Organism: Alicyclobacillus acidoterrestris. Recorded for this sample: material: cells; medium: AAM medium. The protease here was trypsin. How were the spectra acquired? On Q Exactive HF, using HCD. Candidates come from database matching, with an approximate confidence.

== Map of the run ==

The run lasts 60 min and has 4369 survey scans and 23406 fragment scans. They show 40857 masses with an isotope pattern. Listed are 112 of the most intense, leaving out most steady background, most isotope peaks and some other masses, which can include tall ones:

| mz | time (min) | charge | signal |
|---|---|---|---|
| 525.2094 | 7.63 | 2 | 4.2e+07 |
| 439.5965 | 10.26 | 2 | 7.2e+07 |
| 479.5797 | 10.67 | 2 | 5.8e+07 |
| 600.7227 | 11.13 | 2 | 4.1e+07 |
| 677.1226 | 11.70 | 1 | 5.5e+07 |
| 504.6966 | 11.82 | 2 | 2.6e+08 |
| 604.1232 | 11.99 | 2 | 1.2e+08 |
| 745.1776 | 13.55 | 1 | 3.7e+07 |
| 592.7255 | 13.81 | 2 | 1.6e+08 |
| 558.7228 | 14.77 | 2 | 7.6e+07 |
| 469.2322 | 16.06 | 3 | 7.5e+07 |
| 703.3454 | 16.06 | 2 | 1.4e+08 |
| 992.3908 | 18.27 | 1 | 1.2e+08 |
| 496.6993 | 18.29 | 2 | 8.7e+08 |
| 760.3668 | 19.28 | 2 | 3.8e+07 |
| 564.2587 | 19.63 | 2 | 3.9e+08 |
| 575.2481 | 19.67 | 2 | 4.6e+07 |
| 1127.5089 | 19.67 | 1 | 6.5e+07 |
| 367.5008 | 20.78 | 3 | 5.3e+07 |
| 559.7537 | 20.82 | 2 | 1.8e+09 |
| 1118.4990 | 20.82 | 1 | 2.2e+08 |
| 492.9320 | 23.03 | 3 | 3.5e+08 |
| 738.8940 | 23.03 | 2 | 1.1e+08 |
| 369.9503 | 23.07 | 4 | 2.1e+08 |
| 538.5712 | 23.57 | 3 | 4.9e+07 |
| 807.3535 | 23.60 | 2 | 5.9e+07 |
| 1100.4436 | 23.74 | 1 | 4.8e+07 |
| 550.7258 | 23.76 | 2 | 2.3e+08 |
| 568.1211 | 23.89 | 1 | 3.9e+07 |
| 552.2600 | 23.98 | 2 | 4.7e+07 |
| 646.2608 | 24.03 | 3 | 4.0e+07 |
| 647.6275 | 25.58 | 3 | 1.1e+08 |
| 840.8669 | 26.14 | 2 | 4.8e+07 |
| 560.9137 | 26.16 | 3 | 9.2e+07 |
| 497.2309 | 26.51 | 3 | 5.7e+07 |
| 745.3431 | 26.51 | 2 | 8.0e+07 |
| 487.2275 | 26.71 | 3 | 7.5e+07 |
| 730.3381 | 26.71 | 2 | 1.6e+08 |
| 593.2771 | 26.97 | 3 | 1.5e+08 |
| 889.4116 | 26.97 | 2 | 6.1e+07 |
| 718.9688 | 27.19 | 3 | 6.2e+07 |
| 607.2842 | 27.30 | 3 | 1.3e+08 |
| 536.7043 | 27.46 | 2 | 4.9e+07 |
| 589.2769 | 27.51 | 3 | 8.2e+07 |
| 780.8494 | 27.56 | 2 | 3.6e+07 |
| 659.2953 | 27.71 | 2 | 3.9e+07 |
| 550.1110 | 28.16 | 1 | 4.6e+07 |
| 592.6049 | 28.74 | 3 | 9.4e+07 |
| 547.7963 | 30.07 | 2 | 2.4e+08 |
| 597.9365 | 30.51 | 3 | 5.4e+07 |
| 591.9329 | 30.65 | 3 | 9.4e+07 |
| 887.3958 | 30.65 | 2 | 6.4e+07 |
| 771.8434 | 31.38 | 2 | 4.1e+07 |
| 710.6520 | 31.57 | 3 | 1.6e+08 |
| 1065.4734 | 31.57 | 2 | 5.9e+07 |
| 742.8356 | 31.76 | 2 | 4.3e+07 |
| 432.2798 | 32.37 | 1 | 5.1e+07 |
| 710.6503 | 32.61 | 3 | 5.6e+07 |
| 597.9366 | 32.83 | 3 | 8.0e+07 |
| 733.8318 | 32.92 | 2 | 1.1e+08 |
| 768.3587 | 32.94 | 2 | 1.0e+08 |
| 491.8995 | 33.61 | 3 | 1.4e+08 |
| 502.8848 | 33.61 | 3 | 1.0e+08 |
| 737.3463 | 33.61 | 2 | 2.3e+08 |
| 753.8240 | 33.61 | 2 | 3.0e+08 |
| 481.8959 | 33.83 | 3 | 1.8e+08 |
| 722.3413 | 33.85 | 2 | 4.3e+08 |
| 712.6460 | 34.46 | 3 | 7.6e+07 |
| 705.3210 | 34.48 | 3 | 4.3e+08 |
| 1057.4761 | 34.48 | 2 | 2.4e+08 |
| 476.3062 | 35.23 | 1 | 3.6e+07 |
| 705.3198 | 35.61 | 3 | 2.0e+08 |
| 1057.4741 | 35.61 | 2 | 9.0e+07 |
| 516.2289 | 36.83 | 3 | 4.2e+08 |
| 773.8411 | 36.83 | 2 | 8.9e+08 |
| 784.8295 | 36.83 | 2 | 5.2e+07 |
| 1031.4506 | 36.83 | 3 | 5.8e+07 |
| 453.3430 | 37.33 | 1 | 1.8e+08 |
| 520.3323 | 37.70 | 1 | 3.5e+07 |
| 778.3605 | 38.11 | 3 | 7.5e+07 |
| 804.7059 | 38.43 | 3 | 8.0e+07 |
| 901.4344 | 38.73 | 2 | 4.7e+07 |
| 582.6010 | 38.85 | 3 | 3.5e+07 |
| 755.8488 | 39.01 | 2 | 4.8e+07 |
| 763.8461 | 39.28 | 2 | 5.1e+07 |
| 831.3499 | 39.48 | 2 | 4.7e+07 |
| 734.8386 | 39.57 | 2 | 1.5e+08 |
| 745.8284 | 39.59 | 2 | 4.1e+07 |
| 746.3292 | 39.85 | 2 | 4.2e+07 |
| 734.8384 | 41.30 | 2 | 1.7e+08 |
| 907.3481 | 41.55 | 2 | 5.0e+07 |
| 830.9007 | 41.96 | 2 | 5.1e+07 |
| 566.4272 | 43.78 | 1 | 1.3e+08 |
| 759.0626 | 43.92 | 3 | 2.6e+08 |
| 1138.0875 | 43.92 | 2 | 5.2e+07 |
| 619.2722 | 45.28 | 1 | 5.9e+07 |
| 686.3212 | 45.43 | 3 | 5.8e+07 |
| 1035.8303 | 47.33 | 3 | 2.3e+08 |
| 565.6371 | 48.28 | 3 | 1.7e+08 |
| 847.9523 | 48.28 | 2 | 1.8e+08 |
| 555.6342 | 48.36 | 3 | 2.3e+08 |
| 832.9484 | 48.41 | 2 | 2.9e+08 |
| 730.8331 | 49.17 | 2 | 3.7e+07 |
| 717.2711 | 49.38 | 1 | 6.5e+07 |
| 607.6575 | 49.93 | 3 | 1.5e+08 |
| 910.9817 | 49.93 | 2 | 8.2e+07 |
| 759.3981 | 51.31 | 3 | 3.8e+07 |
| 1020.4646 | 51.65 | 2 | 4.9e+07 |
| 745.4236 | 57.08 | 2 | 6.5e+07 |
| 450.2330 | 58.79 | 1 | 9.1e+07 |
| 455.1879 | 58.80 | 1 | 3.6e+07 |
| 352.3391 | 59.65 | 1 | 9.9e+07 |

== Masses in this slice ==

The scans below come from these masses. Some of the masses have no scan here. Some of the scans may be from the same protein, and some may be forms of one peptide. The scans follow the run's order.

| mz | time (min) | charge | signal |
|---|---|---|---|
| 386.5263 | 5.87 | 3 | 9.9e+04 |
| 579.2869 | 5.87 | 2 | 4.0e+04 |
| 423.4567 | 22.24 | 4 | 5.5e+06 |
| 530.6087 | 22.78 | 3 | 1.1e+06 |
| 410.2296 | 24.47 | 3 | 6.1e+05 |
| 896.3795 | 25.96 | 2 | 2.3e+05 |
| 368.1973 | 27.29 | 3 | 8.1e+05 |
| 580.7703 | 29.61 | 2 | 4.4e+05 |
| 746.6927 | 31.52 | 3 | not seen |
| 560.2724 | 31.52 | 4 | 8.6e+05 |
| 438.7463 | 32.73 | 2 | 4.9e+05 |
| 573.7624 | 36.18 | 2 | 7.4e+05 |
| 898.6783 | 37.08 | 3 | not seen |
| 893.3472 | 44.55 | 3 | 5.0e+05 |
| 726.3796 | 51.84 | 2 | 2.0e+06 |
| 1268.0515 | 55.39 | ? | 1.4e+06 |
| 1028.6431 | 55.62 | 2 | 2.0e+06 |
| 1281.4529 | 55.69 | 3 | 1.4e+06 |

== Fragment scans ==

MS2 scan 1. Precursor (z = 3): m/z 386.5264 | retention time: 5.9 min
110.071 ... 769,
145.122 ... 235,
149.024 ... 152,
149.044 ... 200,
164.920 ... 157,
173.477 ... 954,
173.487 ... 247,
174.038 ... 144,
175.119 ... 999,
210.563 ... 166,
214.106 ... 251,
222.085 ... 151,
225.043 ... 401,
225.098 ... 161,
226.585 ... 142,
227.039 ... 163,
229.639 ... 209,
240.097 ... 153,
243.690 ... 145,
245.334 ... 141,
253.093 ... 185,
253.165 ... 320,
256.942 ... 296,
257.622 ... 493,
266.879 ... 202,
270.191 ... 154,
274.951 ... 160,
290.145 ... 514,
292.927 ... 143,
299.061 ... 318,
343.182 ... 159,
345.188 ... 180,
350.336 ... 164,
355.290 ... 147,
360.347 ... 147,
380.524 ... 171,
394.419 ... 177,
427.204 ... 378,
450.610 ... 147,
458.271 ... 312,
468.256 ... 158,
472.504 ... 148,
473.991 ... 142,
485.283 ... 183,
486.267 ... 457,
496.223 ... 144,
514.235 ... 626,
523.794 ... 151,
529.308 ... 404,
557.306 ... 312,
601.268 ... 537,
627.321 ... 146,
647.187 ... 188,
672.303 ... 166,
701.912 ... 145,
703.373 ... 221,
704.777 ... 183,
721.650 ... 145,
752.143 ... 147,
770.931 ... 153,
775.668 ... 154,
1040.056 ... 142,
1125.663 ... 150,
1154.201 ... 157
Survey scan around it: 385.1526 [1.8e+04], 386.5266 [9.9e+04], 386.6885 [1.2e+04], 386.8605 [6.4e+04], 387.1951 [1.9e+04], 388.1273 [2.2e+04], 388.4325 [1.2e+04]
Leading candidate: IRDTASSHDR
Est. probability: 99%
Peak annotations: 110.071 immonium H | 175.119 y1 | 214.106 y3++ | 225.098 SH internal | 253.093 HD internal | 253.165 b2-NH3 | 257.622 y4++ | 270.191 b2 | 290.145 y2 | 380.524 parent-H2O+++ | 427.204 y3 | 458.271 a4 | 468.256 b4-H2O | 486.267 b4 | 496.223 y4-H2O | 514.235 y4 | 529.308 a5 | 557.306 b5 | 601.268 y5 | 672.303 y6

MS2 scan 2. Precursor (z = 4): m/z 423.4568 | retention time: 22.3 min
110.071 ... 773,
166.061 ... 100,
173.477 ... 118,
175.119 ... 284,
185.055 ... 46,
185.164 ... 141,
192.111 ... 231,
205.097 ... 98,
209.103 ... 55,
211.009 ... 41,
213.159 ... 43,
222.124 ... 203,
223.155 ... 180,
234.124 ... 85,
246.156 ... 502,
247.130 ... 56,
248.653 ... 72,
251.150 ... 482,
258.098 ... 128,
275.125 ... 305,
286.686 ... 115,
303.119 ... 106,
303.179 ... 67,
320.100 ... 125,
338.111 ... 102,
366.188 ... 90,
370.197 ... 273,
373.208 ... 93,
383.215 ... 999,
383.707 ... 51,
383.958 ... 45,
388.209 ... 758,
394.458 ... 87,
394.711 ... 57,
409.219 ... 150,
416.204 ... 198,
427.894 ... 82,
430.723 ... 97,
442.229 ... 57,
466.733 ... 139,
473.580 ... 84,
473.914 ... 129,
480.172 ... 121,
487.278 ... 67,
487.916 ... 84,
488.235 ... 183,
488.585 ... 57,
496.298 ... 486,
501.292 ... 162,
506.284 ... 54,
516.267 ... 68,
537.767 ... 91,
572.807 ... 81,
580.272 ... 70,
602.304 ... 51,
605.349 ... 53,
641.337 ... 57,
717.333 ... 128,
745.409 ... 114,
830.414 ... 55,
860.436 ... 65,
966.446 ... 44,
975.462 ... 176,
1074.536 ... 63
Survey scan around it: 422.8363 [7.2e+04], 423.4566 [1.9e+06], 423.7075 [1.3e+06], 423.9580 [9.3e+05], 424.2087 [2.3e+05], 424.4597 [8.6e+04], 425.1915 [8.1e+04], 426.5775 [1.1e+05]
Leading candidate: no confident match

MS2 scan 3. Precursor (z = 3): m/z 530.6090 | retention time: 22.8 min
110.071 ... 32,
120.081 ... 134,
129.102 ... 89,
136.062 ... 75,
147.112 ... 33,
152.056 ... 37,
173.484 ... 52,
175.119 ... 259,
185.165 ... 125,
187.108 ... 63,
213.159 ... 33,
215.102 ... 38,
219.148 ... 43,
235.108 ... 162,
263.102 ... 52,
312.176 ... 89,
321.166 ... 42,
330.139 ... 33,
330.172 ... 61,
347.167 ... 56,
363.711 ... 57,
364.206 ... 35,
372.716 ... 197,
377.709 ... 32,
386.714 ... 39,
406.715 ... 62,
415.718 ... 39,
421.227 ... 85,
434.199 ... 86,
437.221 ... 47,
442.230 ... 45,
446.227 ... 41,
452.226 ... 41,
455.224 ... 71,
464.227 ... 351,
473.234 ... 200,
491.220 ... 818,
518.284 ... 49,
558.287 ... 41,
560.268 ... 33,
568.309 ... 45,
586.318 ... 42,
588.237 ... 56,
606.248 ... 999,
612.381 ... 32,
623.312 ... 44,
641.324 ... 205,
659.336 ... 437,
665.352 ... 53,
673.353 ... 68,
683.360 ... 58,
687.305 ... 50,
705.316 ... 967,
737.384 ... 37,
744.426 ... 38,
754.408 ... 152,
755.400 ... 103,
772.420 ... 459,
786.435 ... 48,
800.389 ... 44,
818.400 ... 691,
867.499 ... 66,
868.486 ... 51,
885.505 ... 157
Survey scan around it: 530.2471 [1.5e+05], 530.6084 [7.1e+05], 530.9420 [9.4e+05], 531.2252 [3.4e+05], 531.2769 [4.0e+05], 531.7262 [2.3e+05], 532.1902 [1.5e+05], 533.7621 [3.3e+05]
Leading candidate: VSKENTIIVDGSGDR
Est. probability: 99%
Peak annotations: 175.119 y1 | 185.165 IV-CO internal | 187.108 b2 | 213.159 IV internal | 215.102 VD internal | 321.166 b6-H2O++ | 330.139 y3-NH3 | 330.172 b6++ | 347.167 y3 | 377.709 b7-H2O++ | 386.714 b7++ | 434.199 y4 | 473.234 KENT internal | 491.220 y5 | 558.287 b5 | 588.237 y6-H2O | 606.248 y6 | 641.324 b6-H2O | 659.336 b6 | 687.305 y7-H2O | 705.316 y7 | 744.426 a7 | 754.408 b7-H2O | 755.400 b7-NH3 | 772.420 b7 | 800.389 y8-H2O | 818.400 y8 | 867.499 b8-H2O | 885.505 b8

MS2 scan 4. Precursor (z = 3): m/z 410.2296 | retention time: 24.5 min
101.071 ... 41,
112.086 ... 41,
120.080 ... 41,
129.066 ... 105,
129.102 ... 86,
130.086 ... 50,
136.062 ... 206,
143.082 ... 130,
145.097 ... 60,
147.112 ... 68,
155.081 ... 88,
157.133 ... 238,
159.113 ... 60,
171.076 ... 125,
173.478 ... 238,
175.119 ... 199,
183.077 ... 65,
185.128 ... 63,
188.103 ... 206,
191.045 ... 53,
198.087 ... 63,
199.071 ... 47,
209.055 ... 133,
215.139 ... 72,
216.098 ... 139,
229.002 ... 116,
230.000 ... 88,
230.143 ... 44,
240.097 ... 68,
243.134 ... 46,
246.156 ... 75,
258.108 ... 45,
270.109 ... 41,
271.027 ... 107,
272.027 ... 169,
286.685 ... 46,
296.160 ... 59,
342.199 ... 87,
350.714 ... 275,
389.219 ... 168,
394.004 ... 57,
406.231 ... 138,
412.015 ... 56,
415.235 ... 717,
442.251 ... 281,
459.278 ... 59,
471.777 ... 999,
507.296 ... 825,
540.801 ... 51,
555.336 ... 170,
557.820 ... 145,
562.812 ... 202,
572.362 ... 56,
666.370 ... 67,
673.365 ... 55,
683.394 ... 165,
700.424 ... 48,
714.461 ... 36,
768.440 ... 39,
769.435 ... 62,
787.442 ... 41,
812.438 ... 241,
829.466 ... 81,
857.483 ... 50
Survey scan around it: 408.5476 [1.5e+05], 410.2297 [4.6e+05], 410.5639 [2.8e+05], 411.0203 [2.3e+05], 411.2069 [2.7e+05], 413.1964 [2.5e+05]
Leading candidate: NTAIEQLGRAR
Est. probability: 99%
Peak annotations: 101.071 immonium Q | 112.086 immonium R-NH3 | 157.133 AI-CO internal | 175.119 y1 | 185.128 AI internal | 188.103 a2 | 198.087 b2-H2O | 199.071 b2-NH3 | 215.139 IE-CO internal | 216.098 b2 | 230.143 y4++ | 240.097 EQ-H2O internal | 243.134 IE internal | 246.156 y2 | 258.108 EQ internal | 270.109 b3-NH3 | 286.685 y5++ | 342.199 y6-NH3++ | 350.714 y6++ | 406.231 y7-H2O++ | 415.235 y7++ | 442.251 y4-NH3 | 459.278 y4 | 471.777 y8++ | 507.296 y9++ | 555.336 y5-NH3 | 557.820 y10++ | 572.362 y5 | 683.394 y6-NH3 | 700.424 y6 | 812.438 y7-NH3 | 829.466 y7

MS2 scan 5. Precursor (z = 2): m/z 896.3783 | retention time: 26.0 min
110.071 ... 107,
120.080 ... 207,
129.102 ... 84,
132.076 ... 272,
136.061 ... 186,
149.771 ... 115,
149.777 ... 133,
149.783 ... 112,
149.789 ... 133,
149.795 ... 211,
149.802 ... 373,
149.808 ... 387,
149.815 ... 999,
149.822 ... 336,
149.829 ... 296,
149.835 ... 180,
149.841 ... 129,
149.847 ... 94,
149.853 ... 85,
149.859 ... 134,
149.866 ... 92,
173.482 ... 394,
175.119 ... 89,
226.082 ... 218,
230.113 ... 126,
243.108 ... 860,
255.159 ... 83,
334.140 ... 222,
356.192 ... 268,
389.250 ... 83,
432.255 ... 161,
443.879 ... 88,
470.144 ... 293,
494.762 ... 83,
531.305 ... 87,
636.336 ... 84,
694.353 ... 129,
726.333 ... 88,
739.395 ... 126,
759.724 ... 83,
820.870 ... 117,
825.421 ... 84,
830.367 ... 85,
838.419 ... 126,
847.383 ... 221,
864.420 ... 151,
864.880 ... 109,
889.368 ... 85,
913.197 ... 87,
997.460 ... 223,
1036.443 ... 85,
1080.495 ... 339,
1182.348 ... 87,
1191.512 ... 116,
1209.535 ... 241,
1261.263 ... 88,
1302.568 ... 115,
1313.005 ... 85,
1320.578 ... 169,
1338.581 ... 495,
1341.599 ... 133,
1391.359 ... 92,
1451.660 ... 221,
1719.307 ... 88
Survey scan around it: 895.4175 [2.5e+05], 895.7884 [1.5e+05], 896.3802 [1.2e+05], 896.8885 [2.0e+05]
Leading candidate: NQIEET(+79.97)TSDFDREK
Est. probability: 95%
Peak annotations: 120.080 immonium F | 129.102 y1-H2O | 226.082 b2-NH3 | 243.108 b2 | 356.192 b3 | 432.255 y3 | 694.353 y5 | 726.333 y12-H3PO4++ | 847.383 parent-H3PO4++ | 997.460 y8 | 1080.495 y9-H3PO4 | 1209.535 y10-H3PO4 | 1338.581 y11-H3PO4 | 1451.660 y12-H3PO4

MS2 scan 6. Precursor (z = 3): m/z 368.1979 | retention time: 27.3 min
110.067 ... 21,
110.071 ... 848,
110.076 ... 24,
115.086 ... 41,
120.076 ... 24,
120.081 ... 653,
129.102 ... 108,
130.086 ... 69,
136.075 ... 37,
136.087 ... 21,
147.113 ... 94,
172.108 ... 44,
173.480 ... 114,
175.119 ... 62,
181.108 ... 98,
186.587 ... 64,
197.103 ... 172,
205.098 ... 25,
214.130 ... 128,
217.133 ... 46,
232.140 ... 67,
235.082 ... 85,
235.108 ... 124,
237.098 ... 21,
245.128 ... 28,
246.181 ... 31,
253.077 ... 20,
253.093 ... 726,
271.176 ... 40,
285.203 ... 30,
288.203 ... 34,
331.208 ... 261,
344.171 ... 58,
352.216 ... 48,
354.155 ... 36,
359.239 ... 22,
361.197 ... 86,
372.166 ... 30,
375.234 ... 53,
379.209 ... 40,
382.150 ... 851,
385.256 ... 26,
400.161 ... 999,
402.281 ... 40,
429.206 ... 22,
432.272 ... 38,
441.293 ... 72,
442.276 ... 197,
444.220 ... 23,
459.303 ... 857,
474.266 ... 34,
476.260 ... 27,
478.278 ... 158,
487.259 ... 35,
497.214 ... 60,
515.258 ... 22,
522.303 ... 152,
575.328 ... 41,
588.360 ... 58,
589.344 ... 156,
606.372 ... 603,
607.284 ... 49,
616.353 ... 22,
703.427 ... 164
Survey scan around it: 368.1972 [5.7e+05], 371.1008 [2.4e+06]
Leading candidate: HDFPFGRVK
Est. probability: 99%
Peak annotations: 110.071 immonium H | 120.081 immonium F | 129.102 y1-H2O | 130.086 y1-NH3 | 147.113 y1 | 205.098 FG internal | 214.130 GR internal | 217.133 FP-CO internal | 235.082 b2-H2O | 245.128 FP internal | 246.181 y2 | 253.093 b2 | 352.216 y6++ | 361.197 FGR internal | 372.166 a3 | 382.150 b3-H2O | 385.256 y3-NH3 | 400.161 b3 | 402.281 y3 | 429.206 b7++ | 441.293 y4-H2O | 442.276 y4-NH3 | 459.303 y4 | 497.214 b4 | 589.344 y5-NH3 | 606.372 y5 | 703.427 y6

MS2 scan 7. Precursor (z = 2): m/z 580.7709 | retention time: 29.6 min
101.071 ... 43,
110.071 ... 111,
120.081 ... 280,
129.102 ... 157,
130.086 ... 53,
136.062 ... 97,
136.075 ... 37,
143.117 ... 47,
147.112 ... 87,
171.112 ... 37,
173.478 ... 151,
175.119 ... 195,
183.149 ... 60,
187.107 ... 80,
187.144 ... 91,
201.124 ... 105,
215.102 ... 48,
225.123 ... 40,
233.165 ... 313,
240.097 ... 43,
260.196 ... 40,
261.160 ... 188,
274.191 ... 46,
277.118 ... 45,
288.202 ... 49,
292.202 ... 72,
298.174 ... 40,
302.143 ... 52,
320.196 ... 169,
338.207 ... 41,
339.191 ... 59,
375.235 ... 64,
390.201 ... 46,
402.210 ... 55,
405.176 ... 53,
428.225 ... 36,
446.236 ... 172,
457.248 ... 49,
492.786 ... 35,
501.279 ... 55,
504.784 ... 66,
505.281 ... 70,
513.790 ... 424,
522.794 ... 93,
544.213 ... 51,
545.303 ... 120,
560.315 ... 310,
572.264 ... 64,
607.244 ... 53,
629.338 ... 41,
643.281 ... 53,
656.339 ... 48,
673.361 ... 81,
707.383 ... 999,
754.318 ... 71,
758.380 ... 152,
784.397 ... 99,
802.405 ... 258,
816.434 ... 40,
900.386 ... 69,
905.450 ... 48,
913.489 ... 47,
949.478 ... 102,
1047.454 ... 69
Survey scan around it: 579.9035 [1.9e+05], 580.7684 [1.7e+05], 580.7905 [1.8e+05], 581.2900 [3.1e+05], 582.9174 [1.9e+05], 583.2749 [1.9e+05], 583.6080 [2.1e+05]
Leading candidate: IFEQVTTS(+79.97)R
Est. probability: 45%
Other possibilities: IFEQVT(+79.97)TSR [30%]; IFEQVTT(+79.97)SR [20%]
These differ only in where the modification sits.
Peak annotations, assuming the first: 101.071 immonium Q | 120.081 immonium F | 175.119 y1 | 233.165 a2 | 261.160 b2 | 390.201 b3 | 405.176 FEQ internal | 446.236 y4-H3PO4 | 544.213 y4 | 545.303 y5-H3PO4 | 643.281 y5 | 673.361 y6-H3PO4 | 754.318 y6-NH3 | 802.405 b7-NH3 | 900.386 y7 | 949.478 y8-H3PO4 | 1047.454 y8

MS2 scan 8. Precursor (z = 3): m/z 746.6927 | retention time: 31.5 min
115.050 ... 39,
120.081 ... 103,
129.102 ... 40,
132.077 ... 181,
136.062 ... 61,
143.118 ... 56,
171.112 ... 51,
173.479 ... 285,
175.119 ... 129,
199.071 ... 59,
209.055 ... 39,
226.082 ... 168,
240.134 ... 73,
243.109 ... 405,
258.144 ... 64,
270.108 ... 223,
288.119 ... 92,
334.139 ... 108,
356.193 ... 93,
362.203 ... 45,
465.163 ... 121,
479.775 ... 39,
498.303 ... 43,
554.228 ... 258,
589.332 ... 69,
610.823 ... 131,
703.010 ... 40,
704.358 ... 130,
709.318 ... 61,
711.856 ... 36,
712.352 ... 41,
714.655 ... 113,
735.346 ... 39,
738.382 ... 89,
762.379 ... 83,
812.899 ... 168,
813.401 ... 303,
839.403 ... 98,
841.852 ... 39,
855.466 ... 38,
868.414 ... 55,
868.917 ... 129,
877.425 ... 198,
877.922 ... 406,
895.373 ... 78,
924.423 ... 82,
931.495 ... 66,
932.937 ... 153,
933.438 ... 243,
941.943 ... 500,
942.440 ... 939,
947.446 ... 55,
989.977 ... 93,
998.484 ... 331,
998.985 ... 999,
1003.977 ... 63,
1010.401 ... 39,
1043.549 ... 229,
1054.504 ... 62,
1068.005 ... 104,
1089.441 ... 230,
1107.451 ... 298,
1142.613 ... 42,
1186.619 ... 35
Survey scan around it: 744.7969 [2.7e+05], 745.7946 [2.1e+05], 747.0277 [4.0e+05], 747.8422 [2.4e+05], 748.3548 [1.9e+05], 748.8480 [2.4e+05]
Leading candidate: NQIEETTSDFDREKLQER
Est. probability: 99%
Peak annotations: 120.081 immonium F | 175.119 y1 | 226.082 b2-NH3 | 243.109 b2 | 356.193 b3 | 465.163 SDFD internal | 479.775 y7++ | 610.823 y9++ | 711.856 y11++ | 712.352 y11++ iso1 | 762.379 y12++ | 812.899 y13++ | 813.401 y13++ iso1 | 868.414 y14-H2O++ | 868.917 y14-NH3++ | 877.425 y14++ | 877.922 y14++ iso1 | 932.937 y15-H2O++ | 933.438 y15-NH3++ | 941.943 y15++ | 942.440 y15++ iso1 | 989.977 y16-NH3++ | 998.484 y16++

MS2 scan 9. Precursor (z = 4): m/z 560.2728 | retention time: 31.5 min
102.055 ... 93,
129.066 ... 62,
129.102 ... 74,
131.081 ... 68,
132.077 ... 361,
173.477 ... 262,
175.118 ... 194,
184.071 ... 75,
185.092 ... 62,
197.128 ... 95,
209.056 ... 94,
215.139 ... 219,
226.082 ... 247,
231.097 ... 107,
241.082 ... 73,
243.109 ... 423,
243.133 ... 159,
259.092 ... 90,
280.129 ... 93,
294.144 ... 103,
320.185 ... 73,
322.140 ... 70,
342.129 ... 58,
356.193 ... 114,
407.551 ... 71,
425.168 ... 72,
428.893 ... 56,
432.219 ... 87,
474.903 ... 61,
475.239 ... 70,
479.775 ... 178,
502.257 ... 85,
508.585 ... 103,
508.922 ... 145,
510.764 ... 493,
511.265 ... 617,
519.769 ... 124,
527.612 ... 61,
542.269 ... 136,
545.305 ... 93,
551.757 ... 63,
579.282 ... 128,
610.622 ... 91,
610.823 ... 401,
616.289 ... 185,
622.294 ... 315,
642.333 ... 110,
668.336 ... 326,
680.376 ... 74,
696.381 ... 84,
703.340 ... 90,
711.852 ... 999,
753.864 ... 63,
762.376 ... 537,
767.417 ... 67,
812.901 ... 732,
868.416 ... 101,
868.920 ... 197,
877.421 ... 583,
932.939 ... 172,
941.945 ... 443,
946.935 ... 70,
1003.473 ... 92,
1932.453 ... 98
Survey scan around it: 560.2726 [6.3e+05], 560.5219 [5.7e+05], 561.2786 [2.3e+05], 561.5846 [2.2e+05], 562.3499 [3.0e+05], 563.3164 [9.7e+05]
Same neutral mass as scan 8, in a different charge state and at about the same time. Shared peaks include that scan's y1, y7++, y9++, y11++, y12++, y13++, y14++ and y15++.
Leading candidate: NQIEETTSDFDREKLQER
Est. probability: 99%
Peak annotations: 102.055 immonium E | 175.118 y1 | 215.139 IE-CO internal | 226.082 b2-NH3 | 231.097 ET internal | 241.082 EE-H2O internal | 243.109 b2 | 243.133 IE internal | 259.092 EE internal | 320.185 y7+++ | 356.193 b3 | 407.551 y9+++ | 432.219 y3 | 474.903 y11+++ | 475.239 y11+++ iso1 | 479.775 y7++ | 508.585 y12+++ | 508.922 y12+++ iso1 | 542.269 y13+++ | 545.305 y4 | 610.823 y9++ | 668.336 y10++ | 703.340 y11-NH3++ | 711.852 y11++ | 753.864 y12-NH3++ | 762.376 y12++ | 812.901 y13++ | 868.416 y14-H2O++ | 868.920 y14-H2O++ iso1 | 877.421 y14++ | 932.939 y15-H2O++ | 941.945 y15++

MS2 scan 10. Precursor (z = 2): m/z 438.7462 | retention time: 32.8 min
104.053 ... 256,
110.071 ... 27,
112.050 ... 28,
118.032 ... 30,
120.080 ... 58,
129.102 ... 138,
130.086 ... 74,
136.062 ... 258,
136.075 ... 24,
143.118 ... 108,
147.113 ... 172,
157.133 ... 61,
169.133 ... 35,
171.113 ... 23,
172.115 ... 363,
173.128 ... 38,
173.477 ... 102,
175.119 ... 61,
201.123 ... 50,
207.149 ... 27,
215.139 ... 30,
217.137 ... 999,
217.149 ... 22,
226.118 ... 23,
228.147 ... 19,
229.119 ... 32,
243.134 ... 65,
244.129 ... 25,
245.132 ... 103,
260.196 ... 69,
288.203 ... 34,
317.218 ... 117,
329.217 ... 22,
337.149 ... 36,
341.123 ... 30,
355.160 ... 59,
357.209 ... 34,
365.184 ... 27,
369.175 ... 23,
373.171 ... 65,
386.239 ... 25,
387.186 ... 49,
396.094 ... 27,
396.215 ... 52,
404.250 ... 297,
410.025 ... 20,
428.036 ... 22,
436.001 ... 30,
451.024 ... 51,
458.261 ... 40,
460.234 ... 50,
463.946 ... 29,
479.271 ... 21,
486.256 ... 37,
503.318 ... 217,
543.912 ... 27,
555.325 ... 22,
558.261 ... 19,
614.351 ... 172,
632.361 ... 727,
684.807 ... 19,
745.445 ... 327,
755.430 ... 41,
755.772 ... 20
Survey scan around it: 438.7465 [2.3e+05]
Leading candidate: MIEVSGLK
Est. probability: 99%
Peak annotations: 104.053 immonium M | 129.102 y1-H2O | 130.086 y1-NH3 | 143.118 GL-CO internal | 147.113 y1 | 171.113 GL internal | 201.123 EV-CO internal | 215.139 IE-CO internal | 217.137 a2 | 226.118 VSG-H2O internal | 229.119 EV internal | 243.134 IE internal | 244.129 VSG internal | 245.132 b2 | 260.196 y2 | 317.218 y3 | 373.171 EVSG internal | 386.239 y4-H2O | 404.250 y4 | 503.318 y5 | 614.351 y6-H2O | 632.361 y6 | 745.445 y7

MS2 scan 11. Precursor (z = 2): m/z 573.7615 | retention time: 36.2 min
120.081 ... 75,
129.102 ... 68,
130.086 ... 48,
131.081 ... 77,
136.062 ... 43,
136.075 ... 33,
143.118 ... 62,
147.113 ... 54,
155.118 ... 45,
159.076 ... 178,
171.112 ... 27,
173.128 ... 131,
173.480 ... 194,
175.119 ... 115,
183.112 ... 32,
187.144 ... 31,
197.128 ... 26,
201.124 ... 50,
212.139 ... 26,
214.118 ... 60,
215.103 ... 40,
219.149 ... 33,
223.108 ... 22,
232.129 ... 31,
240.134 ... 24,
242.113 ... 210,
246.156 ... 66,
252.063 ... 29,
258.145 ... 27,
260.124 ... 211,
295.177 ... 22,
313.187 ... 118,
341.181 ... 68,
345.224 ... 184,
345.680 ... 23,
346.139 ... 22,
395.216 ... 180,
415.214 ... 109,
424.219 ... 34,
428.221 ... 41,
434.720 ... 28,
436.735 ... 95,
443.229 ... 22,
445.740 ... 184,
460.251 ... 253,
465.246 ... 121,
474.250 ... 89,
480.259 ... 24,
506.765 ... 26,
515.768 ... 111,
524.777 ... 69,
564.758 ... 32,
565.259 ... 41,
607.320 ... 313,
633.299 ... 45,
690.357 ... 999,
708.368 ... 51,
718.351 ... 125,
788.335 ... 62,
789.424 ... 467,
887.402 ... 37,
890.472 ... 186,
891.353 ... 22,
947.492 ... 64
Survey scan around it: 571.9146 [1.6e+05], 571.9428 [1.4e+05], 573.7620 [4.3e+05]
Leading candidate: TGTVT(+79.97)FDVAR
Est. probability: 99%
Peak annotations: 120.081 immonium F | 131.081 a2 | 143.118 VA-CO internal | 159.076 b2 | 171.112 VA internal | 173.128 TV-CO internal | 175.119 y1 | 183.112 TV-H2O internal | 201.124 TV internal | 215.103 DV internal | 232.129 a3 | 240.134 GTV-H2O internal | 242.113 b3-H2O | 246.156 y2 | 258.145 GTV internal | 260.124 b3 | 341.181 b4-H2O | 345.224 y3 | 345.680 y6-H3PO4++ | 395.216 y7-H3PO4++ | 443.229 y4-NH3 | 445.740 y8-H3PO4++ | 460.251 y4 | 474.250 y9-H3PO4++ | 524.777 parent-H3PO4++ | 564.758 parent-H2O++ | 565.259 parent-H2O++ iso1 | 607.320 y5 | 690.357 y6-H3PO4 | 788.335 y6 | 789.424 y7-H3PO4 | 887.402 y7 | 890.472 y8-H3PO4 | 947.492 y9-H3PO4

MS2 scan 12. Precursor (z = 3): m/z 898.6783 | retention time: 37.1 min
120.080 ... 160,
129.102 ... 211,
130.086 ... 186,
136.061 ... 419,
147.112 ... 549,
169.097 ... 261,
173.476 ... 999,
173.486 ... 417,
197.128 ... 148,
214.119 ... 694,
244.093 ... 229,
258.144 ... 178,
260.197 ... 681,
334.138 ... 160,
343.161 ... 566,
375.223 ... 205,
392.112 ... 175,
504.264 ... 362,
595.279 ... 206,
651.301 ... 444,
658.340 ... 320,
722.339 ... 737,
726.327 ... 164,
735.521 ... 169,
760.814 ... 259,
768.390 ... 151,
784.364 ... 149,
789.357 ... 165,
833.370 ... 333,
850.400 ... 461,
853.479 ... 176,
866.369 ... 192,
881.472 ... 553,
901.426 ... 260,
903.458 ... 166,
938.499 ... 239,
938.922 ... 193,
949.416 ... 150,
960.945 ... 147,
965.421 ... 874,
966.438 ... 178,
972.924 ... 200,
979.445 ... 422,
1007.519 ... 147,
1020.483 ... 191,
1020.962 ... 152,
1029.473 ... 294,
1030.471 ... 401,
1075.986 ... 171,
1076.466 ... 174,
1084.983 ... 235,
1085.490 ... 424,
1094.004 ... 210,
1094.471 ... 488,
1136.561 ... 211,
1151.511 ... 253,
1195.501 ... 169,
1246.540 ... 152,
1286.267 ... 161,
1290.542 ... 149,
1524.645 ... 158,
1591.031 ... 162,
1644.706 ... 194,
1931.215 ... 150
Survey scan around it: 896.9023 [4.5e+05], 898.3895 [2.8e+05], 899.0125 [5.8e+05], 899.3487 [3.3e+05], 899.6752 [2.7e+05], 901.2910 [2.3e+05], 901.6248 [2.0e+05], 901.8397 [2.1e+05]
Leading candidate: VNELS(+79.97)KDIGS(+79.97)ES(+79.97)TEDQAM(+15.99)EDIK
Est. probability: 90%
Peak annotations: 129.102 y1-H2O | 130.086 y1-NH3 | 147.112 y1 | 214.119 b2 | 244.093 NE internal | 260.197 y2 | 343.161 b3 | 375.223 y3 | 392.112 M(+15.99)ED internal | 504.264 y4 | 651.301 y5 | 658.340 y6-CH4SO | 722.339 y6 | 768.390 b7-H3PO4 | 833.370 y7-NH3 | 850.400 y7 | 866.369 b7 | 881.472 b8-H3PO4 | 901.426 y8-CH4SO | 938.499 b9-H3PO4 | 965.421 y8 | 979.445 b8 | 1030.471 y9-CH4SO | 1076.466 y9-H2O | 1094.471 y9 | 1195.501 y10

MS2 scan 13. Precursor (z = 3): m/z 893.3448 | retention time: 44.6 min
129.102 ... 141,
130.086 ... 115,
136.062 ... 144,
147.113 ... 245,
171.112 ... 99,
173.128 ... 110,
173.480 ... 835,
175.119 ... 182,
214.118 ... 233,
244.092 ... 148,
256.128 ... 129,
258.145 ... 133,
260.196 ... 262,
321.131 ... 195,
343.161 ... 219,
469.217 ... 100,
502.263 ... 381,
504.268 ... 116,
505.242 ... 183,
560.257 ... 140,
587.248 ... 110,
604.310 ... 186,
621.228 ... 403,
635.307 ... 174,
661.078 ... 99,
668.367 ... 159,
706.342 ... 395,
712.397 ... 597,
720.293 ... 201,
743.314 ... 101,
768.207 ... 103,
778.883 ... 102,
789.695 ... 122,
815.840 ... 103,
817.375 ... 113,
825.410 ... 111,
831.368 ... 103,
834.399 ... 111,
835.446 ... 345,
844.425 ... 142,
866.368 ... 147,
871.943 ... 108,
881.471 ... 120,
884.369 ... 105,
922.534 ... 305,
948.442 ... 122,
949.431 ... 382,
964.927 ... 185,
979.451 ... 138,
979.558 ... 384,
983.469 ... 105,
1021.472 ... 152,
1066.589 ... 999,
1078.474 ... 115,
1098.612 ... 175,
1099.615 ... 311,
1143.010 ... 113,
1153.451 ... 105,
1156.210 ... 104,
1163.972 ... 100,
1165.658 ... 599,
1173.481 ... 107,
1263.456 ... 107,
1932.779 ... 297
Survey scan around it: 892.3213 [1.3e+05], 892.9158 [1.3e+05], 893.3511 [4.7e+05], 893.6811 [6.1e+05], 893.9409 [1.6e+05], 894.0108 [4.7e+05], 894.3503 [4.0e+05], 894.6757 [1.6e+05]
Compared with scan 12, the neutral mass is about 16.00 Da lighter. Shared peaks include scan 12's b2, b3, b7, b8, y1, y2 and y4. Moved by the same mass: that scan's y5 to 635.307, y6 to 706.342, y7 to 834.399, y8 to 949.431, y9 to 1078.474.
Leading candidate: VNELS(+79.97)KDIGS(+79.97)ES(+79.97)TEDQAMEDIK
Est. probability: 55%
Other possibilities: VNELS(+79.97)KDIGSES(+79.97)T(+79.97)EDQAMEDIK [25%]; VNELS(+79.97)KDIGS(+79.97)EST(+79.97)EDQAMEDIK [15%]
These differ only in where the modification sits.
Peak annotations, assuming the first: 129.102 y1-H2O | 130.086 y1-NH3 | 147.113 y1 | 214.118 b2 | 260.196 y2 | 343.161 b3 | 504.268 y4 | 635.307 y5 | 706.342 y6 | 817.375 y7-NH3 | 834.399 y7 | 866.368 b7 | 881.471 b8-H3PO4 | 949.431 y8 | 979.451 b8 | 1078.474 y9

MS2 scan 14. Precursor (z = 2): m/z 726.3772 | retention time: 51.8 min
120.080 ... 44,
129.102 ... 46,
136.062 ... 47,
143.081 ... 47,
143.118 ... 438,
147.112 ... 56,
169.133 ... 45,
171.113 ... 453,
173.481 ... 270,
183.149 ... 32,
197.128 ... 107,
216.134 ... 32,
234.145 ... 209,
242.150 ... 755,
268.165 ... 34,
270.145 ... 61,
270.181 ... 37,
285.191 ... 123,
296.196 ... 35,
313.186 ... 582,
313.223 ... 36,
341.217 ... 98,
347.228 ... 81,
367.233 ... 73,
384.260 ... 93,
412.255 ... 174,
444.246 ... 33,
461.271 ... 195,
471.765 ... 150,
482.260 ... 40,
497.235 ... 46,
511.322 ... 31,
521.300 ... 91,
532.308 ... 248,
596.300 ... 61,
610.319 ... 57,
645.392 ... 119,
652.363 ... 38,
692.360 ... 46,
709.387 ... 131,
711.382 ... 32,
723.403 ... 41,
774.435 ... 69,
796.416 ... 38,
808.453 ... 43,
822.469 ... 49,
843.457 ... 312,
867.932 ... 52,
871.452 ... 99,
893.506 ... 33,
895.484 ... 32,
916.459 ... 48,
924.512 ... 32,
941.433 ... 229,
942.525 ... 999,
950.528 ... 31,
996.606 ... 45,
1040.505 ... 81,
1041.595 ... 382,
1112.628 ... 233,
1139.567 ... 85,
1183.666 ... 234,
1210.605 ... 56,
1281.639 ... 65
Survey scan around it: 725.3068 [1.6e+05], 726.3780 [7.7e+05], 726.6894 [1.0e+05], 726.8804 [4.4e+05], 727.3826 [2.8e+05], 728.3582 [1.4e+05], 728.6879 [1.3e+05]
Leading candidate: AVAAVVS(+79.97)EIANISK
Est. probability: 99%
Peak annotations: 129.102 y1-H2O | 143.081 AA internal | 143.118 a2 | 147.112 y1 | 171.113 b2 | 216.134 y2-H2O | 234.145 y2 | 242.150 b3 | 270.181 AVV internal | 285.191 a4 | 313.186 b4 | 341.217 VAAV internal | 347.228 y3 | 384.260 a5 | 412.255 b5 | 444.246 y4-NH3 | 461.271 y4 | 471.765 y9-H3PO4++ | 511.322 b6 | 521.300 y10-H3PO4++ | 532.308 y5 | 645.392 y6 | 709.387 b8-H3PO4 | 774.435 y7 | 822.469 b9-H3PO4 | 843.457 y8-H3PO4 | 893.506 b10-H3PO4 | 941.433 y8 | 942.525 y9-H3PO4 | 1040.505 y9 | 1041.595 y10-H3PO4 | 1112.628 y11-H3PO4 | 1139.567 y10 | 1183.666 y12-H3PO4 | 1210.605 y11 | 1281.639 y12

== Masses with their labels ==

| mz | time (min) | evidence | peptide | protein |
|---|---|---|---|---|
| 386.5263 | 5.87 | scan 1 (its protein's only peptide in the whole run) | IRDTASSHDR | pfkA (rests on one peptide) |
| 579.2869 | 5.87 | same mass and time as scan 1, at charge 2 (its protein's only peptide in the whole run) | IRDTASSHDR | pfkA (rests on one peptide) |
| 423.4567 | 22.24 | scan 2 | unlabelled | - |
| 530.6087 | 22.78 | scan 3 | VSKENTIIVDGSGDR | groL |
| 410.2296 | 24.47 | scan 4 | NTAIEQLGRAR | groL |
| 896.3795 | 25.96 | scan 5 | NQIEET(+79.97)TSDFDREK | groL |
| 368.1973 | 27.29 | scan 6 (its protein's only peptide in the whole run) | HDFPFGRVK | UPF0173 metal-dependent hydrolase K1I37_18220 (T0C392) (rests on one peptide) |
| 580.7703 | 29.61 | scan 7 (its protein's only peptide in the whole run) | IFEQVTTS(+79.97)R (site uncertain) | GNAT family N-acetyltransferase (T0D2Z7) (rests on one peptide) |
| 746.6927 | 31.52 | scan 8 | NQIEETTSDFDREKLQER | groL |
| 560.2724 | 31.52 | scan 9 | NQIEETTSDFDREKLQER | groL |
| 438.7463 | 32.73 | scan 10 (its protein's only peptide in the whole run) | MIEVSGLK | Amino acid ABC transporter ATP-binding protein (T0CQ56) (rests on one peptide) |
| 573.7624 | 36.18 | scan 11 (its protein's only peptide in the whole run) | TGTVT(+79.97)FDVAR | rplA (rests on one peptide) |
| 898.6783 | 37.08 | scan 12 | VNELS(+79.97)KDIGS(+79.97)ES(+79.97)TEDQAM(+15.99)EDIK | CSN1S1 of Bos taurus, a contaminant |
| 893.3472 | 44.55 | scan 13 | VNELS(+79.97)KDIGS(+79.97)ES(+79.97)TEDQAMEDIK (site uncertain) | CSN1S1 of Bos taurus, a contaminant |
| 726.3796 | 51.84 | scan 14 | AVAAVVS(+79.97)EIANISK | groL |
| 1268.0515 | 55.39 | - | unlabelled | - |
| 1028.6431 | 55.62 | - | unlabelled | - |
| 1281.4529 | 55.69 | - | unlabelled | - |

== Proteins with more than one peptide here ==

- Scans 3, 4, 5, 8, 9 and 14: 5 peptides of Chaperonin GroEL (groL, T0BTI8). These scans cover residues 122-135, 309-319, 323-337 and 349-366 of its 541 residues.